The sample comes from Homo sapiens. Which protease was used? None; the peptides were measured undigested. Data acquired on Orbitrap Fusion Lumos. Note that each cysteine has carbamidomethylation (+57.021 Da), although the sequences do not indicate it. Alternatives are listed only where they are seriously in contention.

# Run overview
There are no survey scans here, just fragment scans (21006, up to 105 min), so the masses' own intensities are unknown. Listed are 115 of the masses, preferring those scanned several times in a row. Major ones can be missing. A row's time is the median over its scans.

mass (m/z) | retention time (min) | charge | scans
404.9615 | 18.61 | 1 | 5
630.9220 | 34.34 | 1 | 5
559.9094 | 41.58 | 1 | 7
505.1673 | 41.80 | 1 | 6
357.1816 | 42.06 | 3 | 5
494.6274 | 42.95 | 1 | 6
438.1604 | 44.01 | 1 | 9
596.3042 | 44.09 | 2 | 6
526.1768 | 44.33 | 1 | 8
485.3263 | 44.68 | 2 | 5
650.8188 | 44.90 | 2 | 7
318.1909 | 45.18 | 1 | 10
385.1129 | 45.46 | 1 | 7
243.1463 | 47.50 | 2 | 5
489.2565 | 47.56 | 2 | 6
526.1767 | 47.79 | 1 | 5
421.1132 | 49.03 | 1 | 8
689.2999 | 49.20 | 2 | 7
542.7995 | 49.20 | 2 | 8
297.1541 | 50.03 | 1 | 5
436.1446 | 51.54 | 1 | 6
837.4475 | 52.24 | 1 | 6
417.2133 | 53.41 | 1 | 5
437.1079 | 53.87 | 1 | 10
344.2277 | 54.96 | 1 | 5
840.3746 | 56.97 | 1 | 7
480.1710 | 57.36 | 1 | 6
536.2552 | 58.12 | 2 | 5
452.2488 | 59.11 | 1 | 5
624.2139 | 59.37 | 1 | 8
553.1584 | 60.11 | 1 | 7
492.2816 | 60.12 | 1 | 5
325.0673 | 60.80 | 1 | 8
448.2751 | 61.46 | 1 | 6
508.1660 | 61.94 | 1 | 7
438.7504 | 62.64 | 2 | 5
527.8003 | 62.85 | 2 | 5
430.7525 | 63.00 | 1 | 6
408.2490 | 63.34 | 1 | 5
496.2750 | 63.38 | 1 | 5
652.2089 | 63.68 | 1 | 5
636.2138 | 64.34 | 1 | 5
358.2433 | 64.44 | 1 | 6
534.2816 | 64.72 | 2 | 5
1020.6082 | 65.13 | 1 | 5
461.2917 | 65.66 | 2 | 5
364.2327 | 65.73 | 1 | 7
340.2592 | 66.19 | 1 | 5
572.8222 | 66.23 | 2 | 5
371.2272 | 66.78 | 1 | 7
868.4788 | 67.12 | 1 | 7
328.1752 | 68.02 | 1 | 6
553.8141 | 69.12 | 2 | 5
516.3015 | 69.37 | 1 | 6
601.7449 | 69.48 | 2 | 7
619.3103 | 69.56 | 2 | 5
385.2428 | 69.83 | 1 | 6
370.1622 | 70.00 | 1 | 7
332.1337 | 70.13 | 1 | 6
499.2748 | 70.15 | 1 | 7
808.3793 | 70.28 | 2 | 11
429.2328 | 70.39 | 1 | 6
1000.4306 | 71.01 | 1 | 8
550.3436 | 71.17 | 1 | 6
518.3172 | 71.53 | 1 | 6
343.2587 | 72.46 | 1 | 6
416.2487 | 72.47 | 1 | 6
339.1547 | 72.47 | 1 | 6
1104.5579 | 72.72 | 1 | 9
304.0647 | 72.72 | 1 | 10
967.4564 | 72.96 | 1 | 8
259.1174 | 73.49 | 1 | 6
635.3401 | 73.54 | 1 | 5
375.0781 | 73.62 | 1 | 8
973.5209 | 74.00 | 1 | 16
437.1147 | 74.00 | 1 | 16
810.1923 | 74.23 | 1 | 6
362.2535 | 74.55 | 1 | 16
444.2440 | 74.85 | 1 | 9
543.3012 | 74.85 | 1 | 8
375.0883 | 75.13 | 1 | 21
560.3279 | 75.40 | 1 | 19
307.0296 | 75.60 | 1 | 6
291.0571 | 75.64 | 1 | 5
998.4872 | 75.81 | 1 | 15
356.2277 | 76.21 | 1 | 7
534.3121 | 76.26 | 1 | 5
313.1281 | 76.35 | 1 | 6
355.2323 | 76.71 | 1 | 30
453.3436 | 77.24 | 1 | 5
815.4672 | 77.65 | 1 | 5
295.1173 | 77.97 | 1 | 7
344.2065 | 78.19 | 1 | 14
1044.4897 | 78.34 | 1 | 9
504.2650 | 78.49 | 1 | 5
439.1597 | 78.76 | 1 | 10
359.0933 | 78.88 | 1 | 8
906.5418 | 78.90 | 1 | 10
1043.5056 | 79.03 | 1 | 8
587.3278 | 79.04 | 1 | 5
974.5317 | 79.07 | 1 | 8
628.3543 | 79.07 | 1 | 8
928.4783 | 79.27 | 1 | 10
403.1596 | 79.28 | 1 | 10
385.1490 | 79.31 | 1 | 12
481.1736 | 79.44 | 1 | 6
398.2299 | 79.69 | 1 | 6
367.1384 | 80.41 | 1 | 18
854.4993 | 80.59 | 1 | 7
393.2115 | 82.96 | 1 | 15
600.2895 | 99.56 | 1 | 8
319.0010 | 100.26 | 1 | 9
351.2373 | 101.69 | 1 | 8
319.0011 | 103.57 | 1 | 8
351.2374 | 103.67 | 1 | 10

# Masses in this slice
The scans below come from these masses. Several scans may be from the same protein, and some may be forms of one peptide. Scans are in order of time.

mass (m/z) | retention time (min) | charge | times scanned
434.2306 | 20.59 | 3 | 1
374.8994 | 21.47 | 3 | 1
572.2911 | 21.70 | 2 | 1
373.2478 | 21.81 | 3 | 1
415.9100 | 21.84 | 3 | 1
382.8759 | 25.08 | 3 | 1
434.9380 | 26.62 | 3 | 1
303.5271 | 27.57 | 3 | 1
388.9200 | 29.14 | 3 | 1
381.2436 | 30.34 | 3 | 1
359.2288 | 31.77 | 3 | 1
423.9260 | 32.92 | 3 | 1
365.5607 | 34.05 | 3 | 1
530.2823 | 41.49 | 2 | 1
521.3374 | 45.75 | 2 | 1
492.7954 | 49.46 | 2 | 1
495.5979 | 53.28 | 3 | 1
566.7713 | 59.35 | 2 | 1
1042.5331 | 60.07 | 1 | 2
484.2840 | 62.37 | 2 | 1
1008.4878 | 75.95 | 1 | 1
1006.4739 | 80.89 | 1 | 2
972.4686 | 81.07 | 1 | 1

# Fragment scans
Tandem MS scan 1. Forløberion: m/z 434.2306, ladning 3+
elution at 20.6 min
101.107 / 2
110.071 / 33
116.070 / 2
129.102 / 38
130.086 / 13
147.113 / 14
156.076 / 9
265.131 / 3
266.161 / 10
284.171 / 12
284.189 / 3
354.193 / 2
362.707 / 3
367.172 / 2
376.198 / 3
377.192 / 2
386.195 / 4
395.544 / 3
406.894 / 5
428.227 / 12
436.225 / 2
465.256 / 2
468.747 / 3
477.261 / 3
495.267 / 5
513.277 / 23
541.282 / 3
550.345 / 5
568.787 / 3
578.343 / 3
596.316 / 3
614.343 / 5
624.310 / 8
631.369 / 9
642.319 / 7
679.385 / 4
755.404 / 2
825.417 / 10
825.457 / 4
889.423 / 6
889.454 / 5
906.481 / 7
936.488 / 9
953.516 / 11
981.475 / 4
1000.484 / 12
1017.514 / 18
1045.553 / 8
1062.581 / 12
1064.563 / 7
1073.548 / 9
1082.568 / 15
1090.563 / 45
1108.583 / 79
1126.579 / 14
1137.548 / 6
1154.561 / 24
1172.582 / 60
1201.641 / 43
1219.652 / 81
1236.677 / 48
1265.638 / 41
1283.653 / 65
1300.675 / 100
First choice: KM(ox)RNLETQHK (confidence 99%)
Source protein: CCAAT/enhancer-binding protein beta (CEBPB, P17676)
Peak labels: a1 101.11; imm H 110.07; y1-18 129.10; y1-17 130.09; y1 147.11; b4-17^2+ 265.13; y2-18 266.16; y2 284.17; internal TQH 367.17; b6-17^2+ 386.20; parent-18^3+ 428.23; b7-18^2+ 436.23; y4-18 495.27; y4 513.28; b9-18^2+ 568.79; y5-18 624.31; y5 642.32; y6 755.40; b7-64 825.46; b7 889.45; b8-64 953.52; b8-17 1000.48; b8 1017.51; y9-64 1108.58; a9 1126.58; b9-17 1137.55; b9 1154.56; y9 1172.58; parent 1300.68

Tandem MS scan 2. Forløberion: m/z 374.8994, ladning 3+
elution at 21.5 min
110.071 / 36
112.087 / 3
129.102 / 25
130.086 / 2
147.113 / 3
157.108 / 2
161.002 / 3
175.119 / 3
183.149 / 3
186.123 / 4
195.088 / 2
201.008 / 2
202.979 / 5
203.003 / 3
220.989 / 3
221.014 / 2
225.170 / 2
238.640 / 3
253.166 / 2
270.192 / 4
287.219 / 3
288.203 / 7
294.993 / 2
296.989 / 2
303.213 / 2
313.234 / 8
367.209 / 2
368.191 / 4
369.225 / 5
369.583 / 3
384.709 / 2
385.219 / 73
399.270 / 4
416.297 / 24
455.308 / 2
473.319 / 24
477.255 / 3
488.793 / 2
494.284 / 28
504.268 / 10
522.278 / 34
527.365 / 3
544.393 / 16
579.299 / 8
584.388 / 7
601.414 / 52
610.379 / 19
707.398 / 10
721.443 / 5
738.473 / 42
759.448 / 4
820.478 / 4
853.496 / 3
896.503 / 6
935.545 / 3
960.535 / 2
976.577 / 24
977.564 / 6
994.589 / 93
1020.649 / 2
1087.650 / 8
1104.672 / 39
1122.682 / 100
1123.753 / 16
First choice: RLDHGKLRK (confidence 99%)
Source protein: Histone-lysine N-methyltransferase SETMAR (SETMAR, Q53H47)
Peak labels: imm H 110.07; imm R-17 112.09; y1-18 129.10; y1-17 130.09; y1 147.11; internal GK 186.12; internal HG 195.09; b2-17 253.17; b2 270.19; y2 303.21; b3-18 367.21; b3-17 368.19; parent-17^3+ 369.23; b3 385.22; y3-17 399.27; y3 416.30; internal GKLR 455.31; b8^2+ 488.79; a4 494.28; b4-18 504.27; b4 522.28; y4-17 527.37; y4 544.39; b5 579.30; y5-17 584.39; y5 601.41; b6 707.40; y6-17 721.44; y6 738.47; b7 820.48; y7 853.50; b8 976.58; parent 1122.68

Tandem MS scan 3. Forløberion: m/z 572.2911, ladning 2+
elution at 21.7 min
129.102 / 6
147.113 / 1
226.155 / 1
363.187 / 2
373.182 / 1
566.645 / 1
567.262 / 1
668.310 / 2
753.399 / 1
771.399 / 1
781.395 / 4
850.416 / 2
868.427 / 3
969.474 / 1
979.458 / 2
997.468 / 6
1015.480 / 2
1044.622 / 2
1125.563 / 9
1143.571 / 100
First choice: RTDGHTLSEK (confidence 99%)
Source protein: CCR4-NOT transcription complex subunit 2 (CNOT2, Q9NZN8)
Peak labels: y1-18 129.10; y1 147.11; y3 363.19; b3 373.18; b5 567.26; b6 668.31; a7 753.40; y7 771.40; b7 781.40; b8-18 850.42; b8 868.43; a9 969.47; b9-18 979.46; b9 997.47; parent 1143.57

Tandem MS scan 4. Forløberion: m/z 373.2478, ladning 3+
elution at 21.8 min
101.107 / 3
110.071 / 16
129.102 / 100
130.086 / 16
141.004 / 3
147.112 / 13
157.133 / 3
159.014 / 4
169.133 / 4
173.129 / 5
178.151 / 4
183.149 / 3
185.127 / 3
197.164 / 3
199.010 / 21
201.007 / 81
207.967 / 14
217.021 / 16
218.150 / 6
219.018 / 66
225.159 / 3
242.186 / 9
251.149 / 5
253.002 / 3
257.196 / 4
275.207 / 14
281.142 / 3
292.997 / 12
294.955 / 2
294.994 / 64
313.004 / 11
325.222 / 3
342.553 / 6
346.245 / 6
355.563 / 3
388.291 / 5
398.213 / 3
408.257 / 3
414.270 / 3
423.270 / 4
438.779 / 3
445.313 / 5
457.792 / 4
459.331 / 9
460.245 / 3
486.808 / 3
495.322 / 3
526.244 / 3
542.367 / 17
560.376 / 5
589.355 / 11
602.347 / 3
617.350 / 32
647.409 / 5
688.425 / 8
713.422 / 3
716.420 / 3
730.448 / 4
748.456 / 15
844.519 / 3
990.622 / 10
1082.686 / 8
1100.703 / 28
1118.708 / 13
First choice: KLKTSTAIKK (confidence 99%)
Source protein: 5-azacytidine-induced protein 2 (AZI2, Q9H6S1)
Peak labels: a1 101.11; y1-18 129.10; y1-17 130.09; y1 147.11; b2-17 225.16; b2 242.19; y2-18 257.20; y2 275.21; y3 388.29; y8^2+ 438.78; y4 459.33; y9-17^2+ 486.81; y9^2+ 495.32; y5-18 542.37; y5 560.38; y6 647.41; b7-17 713.42; b7 730.45; y7 748.46

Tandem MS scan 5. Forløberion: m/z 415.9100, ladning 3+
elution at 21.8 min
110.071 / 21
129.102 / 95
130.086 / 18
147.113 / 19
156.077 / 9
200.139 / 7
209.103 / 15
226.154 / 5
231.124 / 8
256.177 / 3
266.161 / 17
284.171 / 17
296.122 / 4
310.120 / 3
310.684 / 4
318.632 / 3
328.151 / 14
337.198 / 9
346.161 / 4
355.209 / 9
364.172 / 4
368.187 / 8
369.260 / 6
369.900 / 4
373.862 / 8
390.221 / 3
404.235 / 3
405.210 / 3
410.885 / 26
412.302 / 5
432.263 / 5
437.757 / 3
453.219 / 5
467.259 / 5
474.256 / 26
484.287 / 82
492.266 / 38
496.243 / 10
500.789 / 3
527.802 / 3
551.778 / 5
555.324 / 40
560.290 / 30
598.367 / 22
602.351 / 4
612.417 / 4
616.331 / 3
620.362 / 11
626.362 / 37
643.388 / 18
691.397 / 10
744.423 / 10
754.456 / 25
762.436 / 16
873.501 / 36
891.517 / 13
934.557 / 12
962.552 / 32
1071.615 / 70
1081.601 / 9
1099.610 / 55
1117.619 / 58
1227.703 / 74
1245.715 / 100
First choice: RVIDAAKHAHK (confidence 99%)
Source protein: STING ER exit protein (STEEP1, Q9H5V9)
Peak labels: imm H 110.07; y1-18 129.10; y1-17 130.09; y1 147.11; internal AK 200.14; internal HA 209.10; b2 256.18; y2-18 266.16; y2 284.17; y5^2+ 310.68; y3-18 337.20; internal HAH 346.16; y3 355.21; b3 369.26; b4-17 467.26; y4-18 474.26; b4 484.29; y4 492.27; b5 555.32; a6 598.37; y5 620.36; b6 626.36; y6 691.40; b7 754.46; y7 762.44; b8-18 873.50; b8 891.52; a9 934.56; b9 962.55; y10-18 1071.62; b10-18 1081.60; b10 1099.61; parent 1245.72

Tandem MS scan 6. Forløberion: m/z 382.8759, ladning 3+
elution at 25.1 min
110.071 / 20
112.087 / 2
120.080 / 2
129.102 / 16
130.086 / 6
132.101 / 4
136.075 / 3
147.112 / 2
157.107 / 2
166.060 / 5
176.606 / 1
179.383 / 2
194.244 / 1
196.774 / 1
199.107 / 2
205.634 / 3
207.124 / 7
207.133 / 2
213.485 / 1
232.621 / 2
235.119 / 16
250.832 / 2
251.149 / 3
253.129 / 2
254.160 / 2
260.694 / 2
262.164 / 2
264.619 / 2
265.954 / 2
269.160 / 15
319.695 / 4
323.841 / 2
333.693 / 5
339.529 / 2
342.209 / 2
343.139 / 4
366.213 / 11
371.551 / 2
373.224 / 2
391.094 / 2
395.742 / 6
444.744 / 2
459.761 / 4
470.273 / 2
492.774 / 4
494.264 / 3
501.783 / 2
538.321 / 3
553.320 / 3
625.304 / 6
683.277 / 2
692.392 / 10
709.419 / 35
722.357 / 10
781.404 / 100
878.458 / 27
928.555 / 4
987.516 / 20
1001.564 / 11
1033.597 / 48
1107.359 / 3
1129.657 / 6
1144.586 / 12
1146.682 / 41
First choice: RPRQQDPHL (confidence 99%)
Source protein: Leukocyte receptor cluster member 1 (LENG1, Q96BZ8)
Peak labels: imm H 110.07; imm R-17 112.09; y1 132.10; b3^2+ 205.63; y2-18 251.15; b2 254.16; y2 269.16; b5^2+ 333.69; y3 366.21; b4 538.32; internal PRQQD 625.30; internal PRQQDP 722.36; b6 781.40; b7 878.46

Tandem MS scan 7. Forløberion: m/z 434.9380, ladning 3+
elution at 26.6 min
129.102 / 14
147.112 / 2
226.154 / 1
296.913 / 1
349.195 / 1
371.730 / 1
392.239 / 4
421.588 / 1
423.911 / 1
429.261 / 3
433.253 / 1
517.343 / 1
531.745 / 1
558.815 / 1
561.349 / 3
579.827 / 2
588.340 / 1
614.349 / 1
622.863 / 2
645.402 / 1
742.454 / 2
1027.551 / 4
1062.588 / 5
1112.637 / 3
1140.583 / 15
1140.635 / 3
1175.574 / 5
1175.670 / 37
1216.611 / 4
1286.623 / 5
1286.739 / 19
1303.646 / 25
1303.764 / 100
First choice: RIYKPQTRLK (confidence 90%)
Source protein: DNA fragmentation factor subunit beta (DFFB, O76075)
Peak labels: y1-18 129.10; y1 147.11; y6^2+ 371.73; parent-17^3+ 429.26; b3 433.25; y4 517.34; b4 561.35; y5 645.40; y6 742.45

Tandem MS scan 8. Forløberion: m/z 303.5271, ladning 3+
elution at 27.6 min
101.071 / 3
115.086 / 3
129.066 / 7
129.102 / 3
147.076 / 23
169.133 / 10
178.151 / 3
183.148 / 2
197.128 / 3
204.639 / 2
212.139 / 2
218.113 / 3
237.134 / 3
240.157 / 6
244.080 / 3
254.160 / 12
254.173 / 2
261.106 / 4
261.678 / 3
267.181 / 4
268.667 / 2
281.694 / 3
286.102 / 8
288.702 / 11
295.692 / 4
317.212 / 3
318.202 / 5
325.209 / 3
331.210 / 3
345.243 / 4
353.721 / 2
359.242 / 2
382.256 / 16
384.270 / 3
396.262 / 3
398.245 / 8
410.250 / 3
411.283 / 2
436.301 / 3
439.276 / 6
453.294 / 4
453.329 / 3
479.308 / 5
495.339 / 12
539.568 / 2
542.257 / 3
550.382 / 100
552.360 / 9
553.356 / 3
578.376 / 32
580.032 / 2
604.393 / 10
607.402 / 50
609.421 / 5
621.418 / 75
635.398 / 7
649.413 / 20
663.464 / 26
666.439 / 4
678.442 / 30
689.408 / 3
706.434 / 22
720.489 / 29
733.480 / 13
First choice: PRKPVAGAL (confidence 99%)
Source protein: COP9 signalosome complex subunit 8 (COPS8, Q99627)
Peak labels: b2-17 237.13; b4^2+ 240.16; b2 254.16; b6^2+ 325.21; b7^2+ 353.72; b3 382.26; b4 479.31; a5 550.38; b5 578.38; a6 621.42; b6 649.41; a7 678.44; b7-17 689.41; b7 706.43

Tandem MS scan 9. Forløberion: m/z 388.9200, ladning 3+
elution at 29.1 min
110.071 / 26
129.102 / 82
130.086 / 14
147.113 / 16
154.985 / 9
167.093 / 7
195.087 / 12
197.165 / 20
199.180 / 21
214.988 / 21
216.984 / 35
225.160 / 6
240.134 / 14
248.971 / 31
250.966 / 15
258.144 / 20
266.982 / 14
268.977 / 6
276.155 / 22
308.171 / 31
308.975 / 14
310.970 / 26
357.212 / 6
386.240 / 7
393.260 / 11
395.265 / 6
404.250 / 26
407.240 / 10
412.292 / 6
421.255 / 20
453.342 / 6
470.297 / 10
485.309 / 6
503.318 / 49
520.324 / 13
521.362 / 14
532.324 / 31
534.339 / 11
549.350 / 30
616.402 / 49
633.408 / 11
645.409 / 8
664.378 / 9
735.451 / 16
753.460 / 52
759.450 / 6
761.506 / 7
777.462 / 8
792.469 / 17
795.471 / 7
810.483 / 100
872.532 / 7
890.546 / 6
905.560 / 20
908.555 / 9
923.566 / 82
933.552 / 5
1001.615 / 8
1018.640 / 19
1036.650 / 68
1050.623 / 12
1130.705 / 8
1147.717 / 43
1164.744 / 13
First choice: KLLGHLVKEK (confidence 99%)
Source protein: Aspartate--tRNA ligase, cytoplasmic (DARS1, P14868)
Peak labels: imm H 110.07; y1-18 129.10; y1-17 130.09; y1 147.11; internal GH-28 167.09; internal GH 195.09; b2-17 225.16; y2-18 258.14; y2 276.16; internal LGH 308.17; internal VKE 357.21; y3-18 386.24; b4-17 395.27; y3 404.25; internal GHLV 407.24; b4 412.29; internal LLGH 421.26; internal LVKE 470.30; y4-18 485.31; y4 503.32; b5-17 532.32; b5 549.35; y5 616.40; b6-17 645.41; y6-18 735.45; y6 753.46; b7 761.51; y7-18 792.47; y7 810.48; y8-18 905.56; y8 923.57; b9-17 1001.62; b9 1018.64; y9 1036.65; parent 1164.74

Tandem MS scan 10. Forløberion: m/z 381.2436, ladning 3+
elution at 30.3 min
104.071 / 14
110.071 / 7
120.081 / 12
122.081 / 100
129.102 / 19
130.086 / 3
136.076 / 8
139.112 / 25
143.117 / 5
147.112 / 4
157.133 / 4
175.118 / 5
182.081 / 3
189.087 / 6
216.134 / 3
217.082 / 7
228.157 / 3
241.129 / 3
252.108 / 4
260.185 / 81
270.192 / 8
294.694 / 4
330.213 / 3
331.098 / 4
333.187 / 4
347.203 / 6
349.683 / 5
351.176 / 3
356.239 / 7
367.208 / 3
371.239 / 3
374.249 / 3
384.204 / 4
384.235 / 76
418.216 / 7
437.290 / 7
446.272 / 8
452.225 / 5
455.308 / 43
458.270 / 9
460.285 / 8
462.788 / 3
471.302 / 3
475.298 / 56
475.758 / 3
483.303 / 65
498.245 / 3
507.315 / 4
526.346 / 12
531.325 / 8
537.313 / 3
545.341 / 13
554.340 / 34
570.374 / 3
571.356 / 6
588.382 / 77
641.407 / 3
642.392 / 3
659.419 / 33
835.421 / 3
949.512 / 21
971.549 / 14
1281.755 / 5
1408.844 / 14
First choice: RLNVAITRAK (confidence 99%)
Source protein: DNA replication ATP-dependent helicase/nuclease DNA2 (DNA2, P51530)
Peak labels: y1-18 129.10; y1-17 130.09; y1 147.11; b2 270.19; y5^2+ 294.69; y6^2+ 330.21; a3 356.24; b3-17 367.21; internal ITR 371.24; y3 374.25; b3 384.24; a4 455.31; y4-17 458.27; b8^2+ 462.79; y4 475.30; b4 483.30; a5 526.35; b5-17 537.31; b5 554.34; y5-18 570.37; y5-17 571.36; y5 588.38; y6-18 641.41; y6-17 642.39; y6 659.42

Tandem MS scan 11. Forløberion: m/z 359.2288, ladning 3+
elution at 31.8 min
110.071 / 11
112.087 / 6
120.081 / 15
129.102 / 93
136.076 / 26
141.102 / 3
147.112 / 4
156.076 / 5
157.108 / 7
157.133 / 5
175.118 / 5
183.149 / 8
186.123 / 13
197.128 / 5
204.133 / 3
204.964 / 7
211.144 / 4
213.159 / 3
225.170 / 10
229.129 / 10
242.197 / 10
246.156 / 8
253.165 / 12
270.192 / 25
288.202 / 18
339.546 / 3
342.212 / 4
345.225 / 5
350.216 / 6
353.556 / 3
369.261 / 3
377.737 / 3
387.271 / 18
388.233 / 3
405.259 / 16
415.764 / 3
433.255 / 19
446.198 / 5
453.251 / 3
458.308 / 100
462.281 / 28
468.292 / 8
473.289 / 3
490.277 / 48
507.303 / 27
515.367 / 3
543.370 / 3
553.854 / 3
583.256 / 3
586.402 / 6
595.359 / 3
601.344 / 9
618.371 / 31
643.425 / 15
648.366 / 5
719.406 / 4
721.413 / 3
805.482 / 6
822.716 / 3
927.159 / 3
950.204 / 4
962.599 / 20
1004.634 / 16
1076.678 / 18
First choice: RLYGKVLRA (confidence 99%)
Source protein: Polypyrimidine tract-binding protein 3 (PTBP3, O95758)
Peak labels: imm R-17 112.09; imm Y 136.08; internal GK 186.12; internal VL 213.16; y2-17 229.13; a2 242.20; y2 246.16; b2-17 253.17; b2 270.19; y3-17 342.21; b6-18^2+ 350.22; parent-17^3+ 353.56; internal VLR 369.26; a3 405.26; b7^2+ 415.76; b3 433.26; y4 458.31; a4 462.28; b4 490.28; y5 586.40; b5-17 601.34; b5 618.37; y6 643.43

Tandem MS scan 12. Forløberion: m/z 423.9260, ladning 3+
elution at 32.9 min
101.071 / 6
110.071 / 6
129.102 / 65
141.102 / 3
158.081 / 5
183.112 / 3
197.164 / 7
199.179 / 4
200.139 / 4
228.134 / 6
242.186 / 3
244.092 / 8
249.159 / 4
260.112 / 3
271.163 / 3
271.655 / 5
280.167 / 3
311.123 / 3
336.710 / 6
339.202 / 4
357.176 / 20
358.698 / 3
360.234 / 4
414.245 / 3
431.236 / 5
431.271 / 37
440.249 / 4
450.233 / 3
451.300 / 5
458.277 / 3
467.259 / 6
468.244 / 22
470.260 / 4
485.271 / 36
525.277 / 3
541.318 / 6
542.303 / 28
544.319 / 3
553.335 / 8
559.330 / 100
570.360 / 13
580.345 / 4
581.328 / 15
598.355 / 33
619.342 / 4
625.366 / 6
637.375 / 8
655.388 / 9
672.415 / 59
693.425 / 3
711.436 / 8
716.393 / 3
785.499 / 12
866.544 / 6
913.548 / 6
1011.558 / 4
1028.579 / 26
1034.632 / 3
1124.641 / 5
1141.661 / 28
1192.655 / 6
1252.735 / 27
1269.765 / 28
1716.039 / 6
First choice: KLNEILQARGK (confidence 99%)
Source protein: Eukaryotic translation initiation factor 3 subunit C-like protein (EIF3CL, B5ME19) (or a close relative)
Peak labels: imm Q 101.07; y1-18 129.10; internal LN-28 200.14; internal LN 228.13; b2 242.19; internal NE 244.09; y5-17^2+ 271.66; y5^2+ 280.17; y6^2+ 336.71; b3-17 339.20; internal LNE 357.18; y3 360.23; y4-17 414.25; y4 431.27; b4-18 467.26; b4-17 468.24; internal LNEI 470.26; b4 485.27; y5-17 542.30; b10-18^2+ 553.34; y5 559.33; a5 570.36; b5-18 580.35; b5-17 581.33; b5 598.36; y6-17 655.39; y6 672.42; b6-18 693.43; b6 711.44; y7 785.50; y9-17 1011.56; y9 1028.58; y10-17 1124.64; y10 1141.66; parent 1269.77

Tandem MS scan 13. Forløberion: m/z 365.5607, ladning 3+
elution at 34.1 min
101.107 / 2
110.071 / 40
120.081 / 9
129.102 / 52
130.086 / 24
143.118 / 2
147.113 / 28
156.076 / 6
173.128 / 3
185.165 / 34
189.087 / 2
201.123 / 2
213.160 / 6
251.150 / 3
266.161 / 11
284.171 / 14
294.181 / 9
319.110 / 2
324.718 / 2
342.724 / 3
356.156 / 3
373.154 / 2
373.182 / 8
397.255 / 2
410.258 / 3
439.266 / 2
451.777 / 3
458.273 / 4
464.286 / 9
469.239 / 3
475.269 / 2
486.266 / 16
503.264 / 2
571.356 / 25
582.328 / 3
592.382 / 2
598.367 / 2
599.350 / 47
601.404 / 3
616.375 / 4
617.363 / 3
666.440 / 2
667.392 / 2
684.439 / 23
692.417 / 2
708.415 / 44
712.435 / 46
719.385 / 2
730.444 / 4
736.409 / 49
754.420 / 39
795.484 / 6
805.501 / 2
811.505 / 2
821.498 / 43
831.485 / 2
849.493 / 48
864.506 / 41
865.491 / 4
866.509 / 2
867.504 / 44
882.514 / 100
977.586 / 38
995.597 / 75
First choice: VLSERLLHK (confidence 99%)
Source protein: Interferon-stimulated gene 20 kDa protein (ISG20, Q96AZ6)
Peak labels: imm K 101.11; imm H 110.07; y1-18 129.10; y1-17 130.09; y1 147.11; internal LS-28 173.13; a2 185.17; internal LS 201.12; b2 213.16; internal LH 251.15; y2-18 266.16; y2 284.17; internal SER 373.18; y3 397.26; internal LSER 486.27; y5 666.44; y6 795.48; b7 811.51; y7-18 864.51; y7-17 865.49; y7 882.51; y8-18 977.59; y8 995.60

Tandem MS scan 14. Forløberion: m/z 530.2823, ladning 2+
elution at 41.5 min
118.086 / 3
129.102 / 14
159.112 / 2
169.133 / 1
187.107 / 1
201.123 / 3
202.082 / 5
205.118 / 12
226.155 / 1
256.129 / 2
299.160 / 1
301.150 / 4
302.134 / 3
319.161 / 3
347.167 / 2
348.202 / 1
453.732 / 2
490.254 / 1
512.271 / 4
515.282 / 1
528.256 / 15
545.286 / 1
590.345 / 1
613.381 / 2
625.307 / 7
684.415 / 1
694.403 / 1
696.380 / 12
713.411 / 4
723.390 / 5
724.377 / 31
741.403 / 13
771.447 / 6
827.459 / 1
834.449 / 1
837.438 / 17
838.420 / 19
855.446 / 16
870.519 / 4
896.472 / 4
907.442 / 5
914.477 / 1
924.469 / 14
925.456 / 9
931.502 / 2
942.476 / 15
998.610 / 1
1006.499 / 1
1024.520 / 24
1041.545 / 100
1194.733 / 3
First choice: QPRYPVNSV (confidence 99%)
Source protein: T-complex protein 1 subunit alpha (TCP1, P17987)
Peak labels: y1 118.09; y2-18 187.11; internal NS 202.08; y2 205.12; y3-18 301.15; y3-17 302.13; y3 319.16; y5 515.28; b4-17 528.26; b4 545.29; b5-17 625.31; a6 713.41; b6-18 723.39; b6-17 724.38; b6 741.40; y7 834.45; b7-18 837.44; b7-17 838.42; b7 855.45; y8-17 914.48; b8-18 924.47; b8-17 925.46; y8 931.50; b8 942.48

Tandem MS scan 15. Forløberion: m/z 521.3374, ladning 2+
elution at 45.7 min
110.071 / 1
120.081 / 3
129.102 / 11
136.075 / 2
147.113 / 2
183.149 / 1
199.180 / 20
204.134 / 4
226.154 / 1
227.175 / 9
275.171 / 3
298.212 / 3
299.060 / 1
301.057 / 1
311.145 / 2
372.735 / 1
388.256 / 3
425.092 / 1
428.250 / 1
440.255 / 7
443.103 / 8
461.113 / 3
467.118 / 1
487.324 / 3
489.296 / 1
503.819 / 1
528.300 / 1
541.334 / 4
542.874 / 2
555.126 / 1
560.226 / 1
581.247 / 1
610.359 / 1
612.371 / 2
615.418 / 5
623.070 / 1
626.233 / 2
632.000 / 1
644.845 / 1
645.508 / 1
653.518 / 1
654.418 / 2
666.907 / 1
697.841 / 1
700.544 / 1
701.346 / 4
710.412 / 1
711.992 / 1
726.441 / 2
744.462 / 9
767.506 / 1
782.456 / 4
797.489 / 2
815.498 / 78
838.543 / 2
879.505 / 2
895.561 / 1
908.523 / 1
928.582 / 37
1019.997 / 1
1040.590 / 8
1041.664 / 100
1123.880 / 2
First choice: LLAEKVLAGK (confidence 99%)
Source protein: Guanine nucleotide-binding protein G(s) subunit alpha isoforms short (GNAS, P63092)
Peak labels: y1-18 129.10; y1 147.11; a2 199.18; y2 204.13; b2 227.18; y3 275.17; b3 298.21; y7^2+ 372.74; y4 388.26; internal AEKV 428.25; y5 487.32; y6 615.42; b6 654.42; y7 744.46; b7 767.51; y8-18 797.49; y8 815.50; b8 838.54; b9 895.56; y9 928.58; parent 1041.66

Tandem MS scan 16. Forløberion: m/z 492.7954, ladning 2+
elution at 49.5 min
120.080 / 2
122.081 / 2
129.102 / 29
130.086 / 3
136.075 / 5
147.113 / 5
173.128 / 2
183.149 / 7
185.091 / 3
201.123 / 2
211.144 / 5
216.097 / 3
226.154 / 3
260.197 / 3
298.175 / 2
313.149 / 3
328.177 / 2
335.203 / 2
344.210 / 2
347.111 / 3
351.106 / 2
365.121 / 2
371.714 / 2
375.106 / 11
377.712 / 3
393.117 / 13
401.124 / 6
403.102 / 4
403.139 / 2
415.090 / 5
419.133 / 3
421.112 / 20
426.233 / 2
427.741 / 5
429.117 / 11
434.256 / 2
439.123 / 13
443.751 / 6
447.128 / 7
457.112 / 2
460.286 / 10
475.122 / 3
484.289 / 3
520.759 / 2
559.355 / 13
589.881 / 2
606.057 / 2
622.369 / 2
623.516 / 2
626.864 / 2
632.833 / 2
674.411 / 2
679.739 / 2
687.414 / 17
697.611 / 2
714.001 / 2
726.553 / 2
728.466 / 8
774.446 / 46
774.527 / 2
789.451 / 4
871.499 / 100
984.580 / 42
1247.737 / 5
First choice: LPSQVSRVV (confidence 99%)
Source protein: Coatomer subunit beta' (COPB2, P35606)
Peak labels: a2 183.15; internal PS 185.09; b2 211.14; internal SQ 216.10; b3 298.18; internal PSQ 313.15; y6-18^2+ 335.20; y6^2+ 344.21; b4 426.23; y8-17^2+ 427.74; b8^2+ 434.26; y4 460.29; y5 559.36; y6 687.41; y7 774.45; y8 871.50; parent 984.58

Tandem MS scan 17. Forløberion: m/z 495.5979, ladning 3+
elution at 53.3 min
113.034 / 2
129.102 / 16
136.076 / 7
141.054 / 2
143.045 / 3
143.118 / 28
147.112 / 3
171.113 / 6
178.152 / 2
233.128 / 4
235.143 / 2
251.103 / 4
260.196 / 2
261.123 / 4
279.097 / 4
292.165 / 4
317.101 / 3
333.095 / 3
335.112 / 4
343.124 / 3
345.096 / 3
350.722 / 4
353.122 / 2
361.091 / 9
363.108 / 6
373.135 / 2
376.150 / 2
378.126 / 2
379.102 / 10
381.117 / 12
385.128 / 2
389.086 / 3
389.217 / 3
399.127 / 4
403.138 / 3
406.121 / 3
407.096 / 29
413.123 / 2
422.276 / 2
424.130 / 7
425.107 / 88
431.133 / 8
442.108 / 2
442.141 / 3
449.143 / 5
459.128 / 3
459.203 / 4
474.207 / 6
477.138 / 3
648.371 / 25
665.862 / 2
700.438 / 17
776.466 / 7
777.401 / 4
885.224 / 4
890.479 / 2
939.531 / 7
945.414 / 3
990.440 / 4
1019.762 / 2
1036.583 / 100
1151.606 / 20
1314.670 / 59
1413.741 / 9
First choice: AVYDPYKPYQLK (confidence 99%)
Source protein: Conserved oligomeric Golgi complex subunit 7 (COG7, P83436)
Peak labels: y1-18 129.10; imm Y 136.08; a2 143.12; y1 147.11; b2 171.11; internal PY-28 233.13; internal YD-28 251.10; y2 260.20; internal PY 261.12; internal YD 279.10; internal YK 292.17; internal YDP 376.15; internal PYK 389.22; y5 648.37; y6 776.47; y7 939.53; y8 1036.58; y9 1151.61; y10 1314.67; y11 1413.74

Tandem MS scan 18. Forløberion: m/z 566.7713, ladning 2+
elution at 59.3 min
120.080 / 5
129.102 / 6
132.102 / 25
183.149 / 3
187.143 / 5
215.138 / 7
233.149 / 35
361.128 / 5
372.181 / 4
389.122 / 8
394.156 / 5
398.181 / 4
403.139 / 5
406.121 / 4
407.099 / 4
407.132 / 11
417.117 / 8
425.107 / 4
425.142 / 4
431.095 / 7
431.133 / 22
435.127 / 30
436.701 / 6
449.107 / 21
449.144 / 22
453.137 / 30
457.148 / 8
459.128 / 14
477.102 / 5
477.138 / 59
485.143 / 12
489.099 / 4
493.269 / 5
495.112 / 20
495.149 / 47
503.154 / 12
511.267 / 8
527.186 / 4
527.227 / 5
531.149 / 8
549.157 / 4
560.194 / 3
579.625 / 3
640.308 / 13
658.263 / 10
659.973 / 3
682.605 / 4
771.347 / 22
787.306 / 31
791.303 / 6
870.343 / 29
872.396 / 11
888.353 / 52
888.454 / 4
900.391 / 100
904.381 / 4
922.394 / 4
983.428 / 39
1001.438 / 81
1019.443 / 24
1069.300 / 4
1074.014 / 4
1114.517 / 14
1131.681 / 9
First choice: LPYHEMETL (confidence 99%)
Source protein: T-cell surface protein tactile (CD96, P40200)
Peak labels: y1 132.10; a2 183.15; y2-18 215.14; y2 233.15; internal PYH 398.18; b4 511.27; internal PYHE 527.23; b5 640.31; internal PYHEM 658.26; b6 771.35; internal PYHEME 787.31; a7 872.40; b7 900.39; y7-18 904.38; y7 922.39; b8-18 983.43; b8 1001.44; y8 1019.44

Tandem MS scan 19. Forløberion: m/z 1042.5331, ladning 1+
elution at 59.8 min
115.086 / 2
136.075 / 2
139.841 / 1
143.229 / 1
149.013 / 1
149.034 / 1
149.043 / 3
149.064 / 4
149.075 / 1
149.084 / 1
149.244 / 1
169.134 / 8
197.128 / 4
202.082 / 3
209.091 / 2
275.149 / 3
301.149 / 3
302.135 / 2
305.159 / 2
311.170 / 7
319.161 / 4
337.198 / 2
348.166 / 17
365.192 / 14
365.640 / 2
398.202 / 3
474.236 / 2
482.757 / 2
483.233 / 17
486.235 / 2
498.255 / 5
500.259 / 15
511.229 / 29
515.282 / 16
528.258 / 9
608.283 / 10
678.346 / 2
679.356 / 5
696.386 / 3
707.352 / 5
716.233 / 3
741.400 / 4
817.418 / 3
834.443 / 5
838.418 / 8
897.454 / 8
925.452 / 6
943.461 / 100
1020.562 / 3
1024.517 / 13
Relative to scan 14, this peptide measures about 17.02 Da lighter. The peaks in common include scan 14's y3, y5 and y7. Moved by the same mass: scan 14's b4 to 528.26, b7 to 838.42, b8 to 925.45.
First choice: (pyro)-QPRYPVNSV (confidence 99%)
Source protein: T-complex protein 1 subunit alpha (TCP1, P17987)
Peak labels: imm Y 136.08; b2 209.09; y3-18 301.15; internal PVN 311.17; y3 319.16; a3 337.20; b3 365.19; internal PVNS 398.20; internal YPVN 474.24; y5-17 498.26; a4 500.26; b4-17 511.23; y5 515.28; b4 528.26; b5-17 608.28; y6 678.35; b6-17 707.35; y7-17 817.42; y7 834.44; b7 838.42; a8 897.45; b8 925.45; parent-18 1024.52

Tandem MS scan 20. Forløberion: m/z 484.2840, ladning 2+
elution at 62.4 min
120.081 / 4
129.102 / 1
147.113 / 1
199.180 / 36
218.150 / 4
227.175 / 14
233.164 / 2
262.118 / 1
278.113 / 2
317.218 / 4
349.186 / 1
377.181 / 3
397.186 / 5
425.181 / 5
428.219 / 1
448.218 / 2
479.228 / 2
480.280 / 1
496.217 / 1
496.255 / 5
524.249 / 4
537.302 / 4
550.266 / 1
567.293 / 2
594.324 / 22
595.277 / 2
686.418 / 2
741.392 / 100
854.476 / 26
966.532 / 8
First choice: ILFGGYVAK (confidence 99%)
Source protein: Transmembrane protein 50A (TMEM50A, O95807)
Peak labels: imm F 120.08; y1-18 129.10; y1 147.11; a2 199.18; y2 218.15; b2 227.18; internal FGG 262.12; internal GGY 278.11; y3 317.22; internal GGYV 377.18; internal FGGY 425.18; y4 480.28; y5 537.30; y6 594.32; y7 741.39; y8 854.48

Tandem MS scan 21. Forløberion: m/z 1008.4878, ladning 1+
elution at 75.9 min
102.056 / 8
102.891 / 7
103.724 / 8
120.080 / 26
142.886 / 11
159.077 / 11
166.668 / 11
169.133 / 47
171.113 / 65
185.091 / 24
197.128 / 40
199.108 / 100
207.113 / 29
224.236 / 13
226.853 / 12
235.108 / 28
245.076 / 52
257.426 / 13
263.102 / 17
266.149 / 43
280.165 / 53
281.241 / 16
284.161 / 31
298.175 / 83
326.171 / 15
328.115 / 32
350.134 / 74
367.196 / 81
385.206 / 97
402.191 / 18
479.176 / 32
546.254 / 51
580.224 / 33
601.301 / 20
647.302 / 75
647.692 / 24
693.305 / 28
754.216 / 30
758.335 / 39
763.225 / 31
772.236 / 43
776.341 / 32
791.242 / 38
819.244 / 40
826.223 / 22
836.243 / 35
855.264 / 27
First choice: TPVSFDETL (confidence 99%)
Source protein: Centromere-associated protein E (CENPE, Q02224)
Peak labels: imm E 102.06; imm F 120.08; a2 171.11; b2 199.11; internal PVS-18 266.15; internal PVS 284.16; b3 298.18; internal SFD 350.13; b4-18 367.20; b4 385.21; internal SFDE 479.18; internal PVSFD 546.25; b6 647.30; y6-18 693.31; b7-18 758.34; b7 776.34

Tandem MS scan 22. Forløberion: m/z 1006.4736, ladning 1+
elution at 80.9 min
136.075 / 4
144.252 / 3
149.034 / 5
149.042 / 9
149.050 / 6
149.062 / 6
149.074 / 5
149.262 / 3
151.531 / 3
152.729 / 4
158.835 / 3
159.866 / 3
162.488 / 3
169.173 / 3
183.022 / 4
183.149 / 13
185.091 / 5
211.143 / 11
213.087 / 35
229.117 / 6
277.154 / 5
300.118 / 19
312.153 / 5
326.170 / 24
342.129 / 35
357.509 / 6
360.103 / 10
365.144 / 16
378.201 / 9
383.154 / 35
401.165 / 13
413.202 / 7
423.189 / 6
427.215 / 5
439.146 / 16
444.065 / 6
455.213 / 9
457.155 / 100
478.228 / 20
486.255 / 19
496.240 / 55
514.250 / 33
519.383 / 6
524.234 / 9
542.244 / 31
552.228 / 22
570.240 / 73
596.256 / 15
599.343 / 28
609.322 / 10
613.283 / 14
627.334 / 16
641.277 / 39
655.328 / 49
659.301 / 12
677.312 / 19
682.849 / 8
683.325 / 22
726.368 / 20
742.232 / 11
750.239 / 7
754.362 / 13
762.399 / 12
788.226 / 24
First choice: LPDEDLASF (confidence 90%)
Source protein: Constitutive coactivator of PPAR-gamma-like protein 1 (FAM120A, Q9NZB2)
Peak labels: a2 183.15; b2 211.14; b3 326.17; a4 427.22; b4 455.21; a5 542.24; b5-18 552.23; b5 570.24; a6 655.33; b6 683.33; a7 726.37; b7 754.36

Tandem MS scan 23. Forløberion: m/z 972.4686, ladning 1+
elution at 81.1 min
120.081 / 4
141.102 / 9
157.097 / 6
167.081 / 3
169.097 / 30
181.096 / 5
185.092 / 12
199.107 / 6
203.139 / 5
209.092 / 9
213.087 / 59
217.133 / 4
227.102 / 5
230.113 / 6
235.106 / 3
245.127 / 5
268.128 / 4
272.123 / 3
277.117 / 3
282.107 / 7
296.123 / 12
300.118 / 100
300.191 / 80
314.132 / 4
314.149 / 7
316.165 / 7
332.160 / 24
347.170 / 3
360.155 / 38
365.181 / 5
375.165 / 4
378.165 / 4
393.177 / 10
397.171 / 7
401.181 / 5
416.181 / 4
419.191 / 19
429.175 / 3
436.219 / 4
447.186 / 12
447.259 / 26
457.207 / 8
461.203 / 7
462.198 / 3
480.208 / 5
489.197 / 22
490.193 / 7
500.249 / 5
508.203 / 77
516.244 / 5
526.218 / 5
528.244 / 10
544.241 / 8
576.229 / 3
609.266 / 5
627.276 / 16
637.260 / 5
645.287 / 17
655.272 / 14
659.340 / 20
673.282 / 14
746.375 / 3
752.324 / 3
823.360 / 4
First choice: EPSPDFPAL (confidence 99%)
Source protein: Phosphatidylinositol 3-kinase regulatory subunit beta (PIK3R2, O00459)
Peak labels: imm F 120.08; a2 199.11; y2 203.14; b2 227.10; internal SPD-18 282.11; internal SPD 300.12; y3 300.19; b3 314.13; internal FPA 316.17; internal PDF 360.16; b4-18 393.18; internal PSPD 397.17; internal SPDF 447.19; y4 447.26; internal PDFP 457.21; b5-18 508.20; b5 526.22; internal PDFPA 528.24; internal PSPDF 544.24; a6 645.29; b6-18 655.27; y6 659.34; b6 673.28; y7 746.38; b7-18 752.32; b8-18 823.36

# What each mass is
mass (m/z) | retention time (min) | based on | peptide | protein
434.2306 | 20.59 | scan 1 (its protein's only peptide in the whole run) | KM(ox)RNLETQHK | CEBPB (rests on one peptide)
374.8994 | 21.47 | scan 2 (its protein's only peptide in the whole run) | RLDHGKLRK | SETMAR (rests on one peptide)
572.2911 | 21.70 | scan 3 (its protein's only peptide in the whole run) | RTDGHTLSEK | CNOT2 (rests on one peptide)
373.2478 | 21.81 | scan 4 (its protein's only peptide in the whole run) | KLKTSTAIKK | AZI2 (rests on one peptide)
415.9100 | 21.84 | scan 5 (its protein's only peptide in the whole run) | RVIDAAKHAHK | STEEP1 (rests on one peptide)
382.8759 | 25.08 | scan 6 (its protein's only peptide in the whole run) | RPRQQDPHL | LENG1 (rests on one peptide)
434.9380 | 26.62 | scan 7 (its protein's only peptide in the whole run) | RIYKPQTRLK | DFFB (rests on one peptide)
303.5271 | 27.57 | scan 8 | PRKPVAGAL | COPS8
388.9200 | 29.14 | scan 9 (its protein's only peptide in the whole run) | KLLGHLVKEK | DARS1 (rests on one peptide)
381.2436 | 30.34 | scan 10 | RLNVAITRAK | DNA2
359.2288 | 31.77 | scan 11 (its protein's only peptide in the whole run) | RLYGKVLRA | PTBP3 (rests on one peptide)
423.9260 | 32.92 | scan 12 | KLNEILQARGK | EIF3CL (or a close relative)
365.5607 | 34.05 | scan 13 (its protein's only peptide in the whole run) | VLSERLLHK | ISG20 (rests on one peptide)
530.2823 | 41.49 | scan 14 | QPRYPVNSV | TCP1
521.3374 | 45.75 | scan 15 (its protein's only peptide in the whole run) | LLAEKVLAGK | GNAS (rests on one peptide)
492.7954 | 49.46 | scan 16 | LPSQVSRVV | COPB2
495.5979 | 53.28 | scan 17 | AVYDPYKPYQLK | COG7
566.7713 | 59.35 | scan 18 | LPYHEMETL | CD96
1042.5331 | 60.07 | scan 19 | (pyro)-QPRYPVNSV | TCP1
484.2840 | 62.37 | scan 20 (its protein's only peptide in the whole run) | ILFGGYVAK | TMEM50A (rests on one peptide)
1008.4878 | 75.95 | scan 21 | TPVSFDETL | CENPE
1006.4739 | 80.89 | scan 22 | LPDEDLASF | FAM120A
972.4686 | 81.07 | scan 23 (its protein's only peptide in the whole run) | EPSPDFPAL | PIK3R2 (rests on one peptide)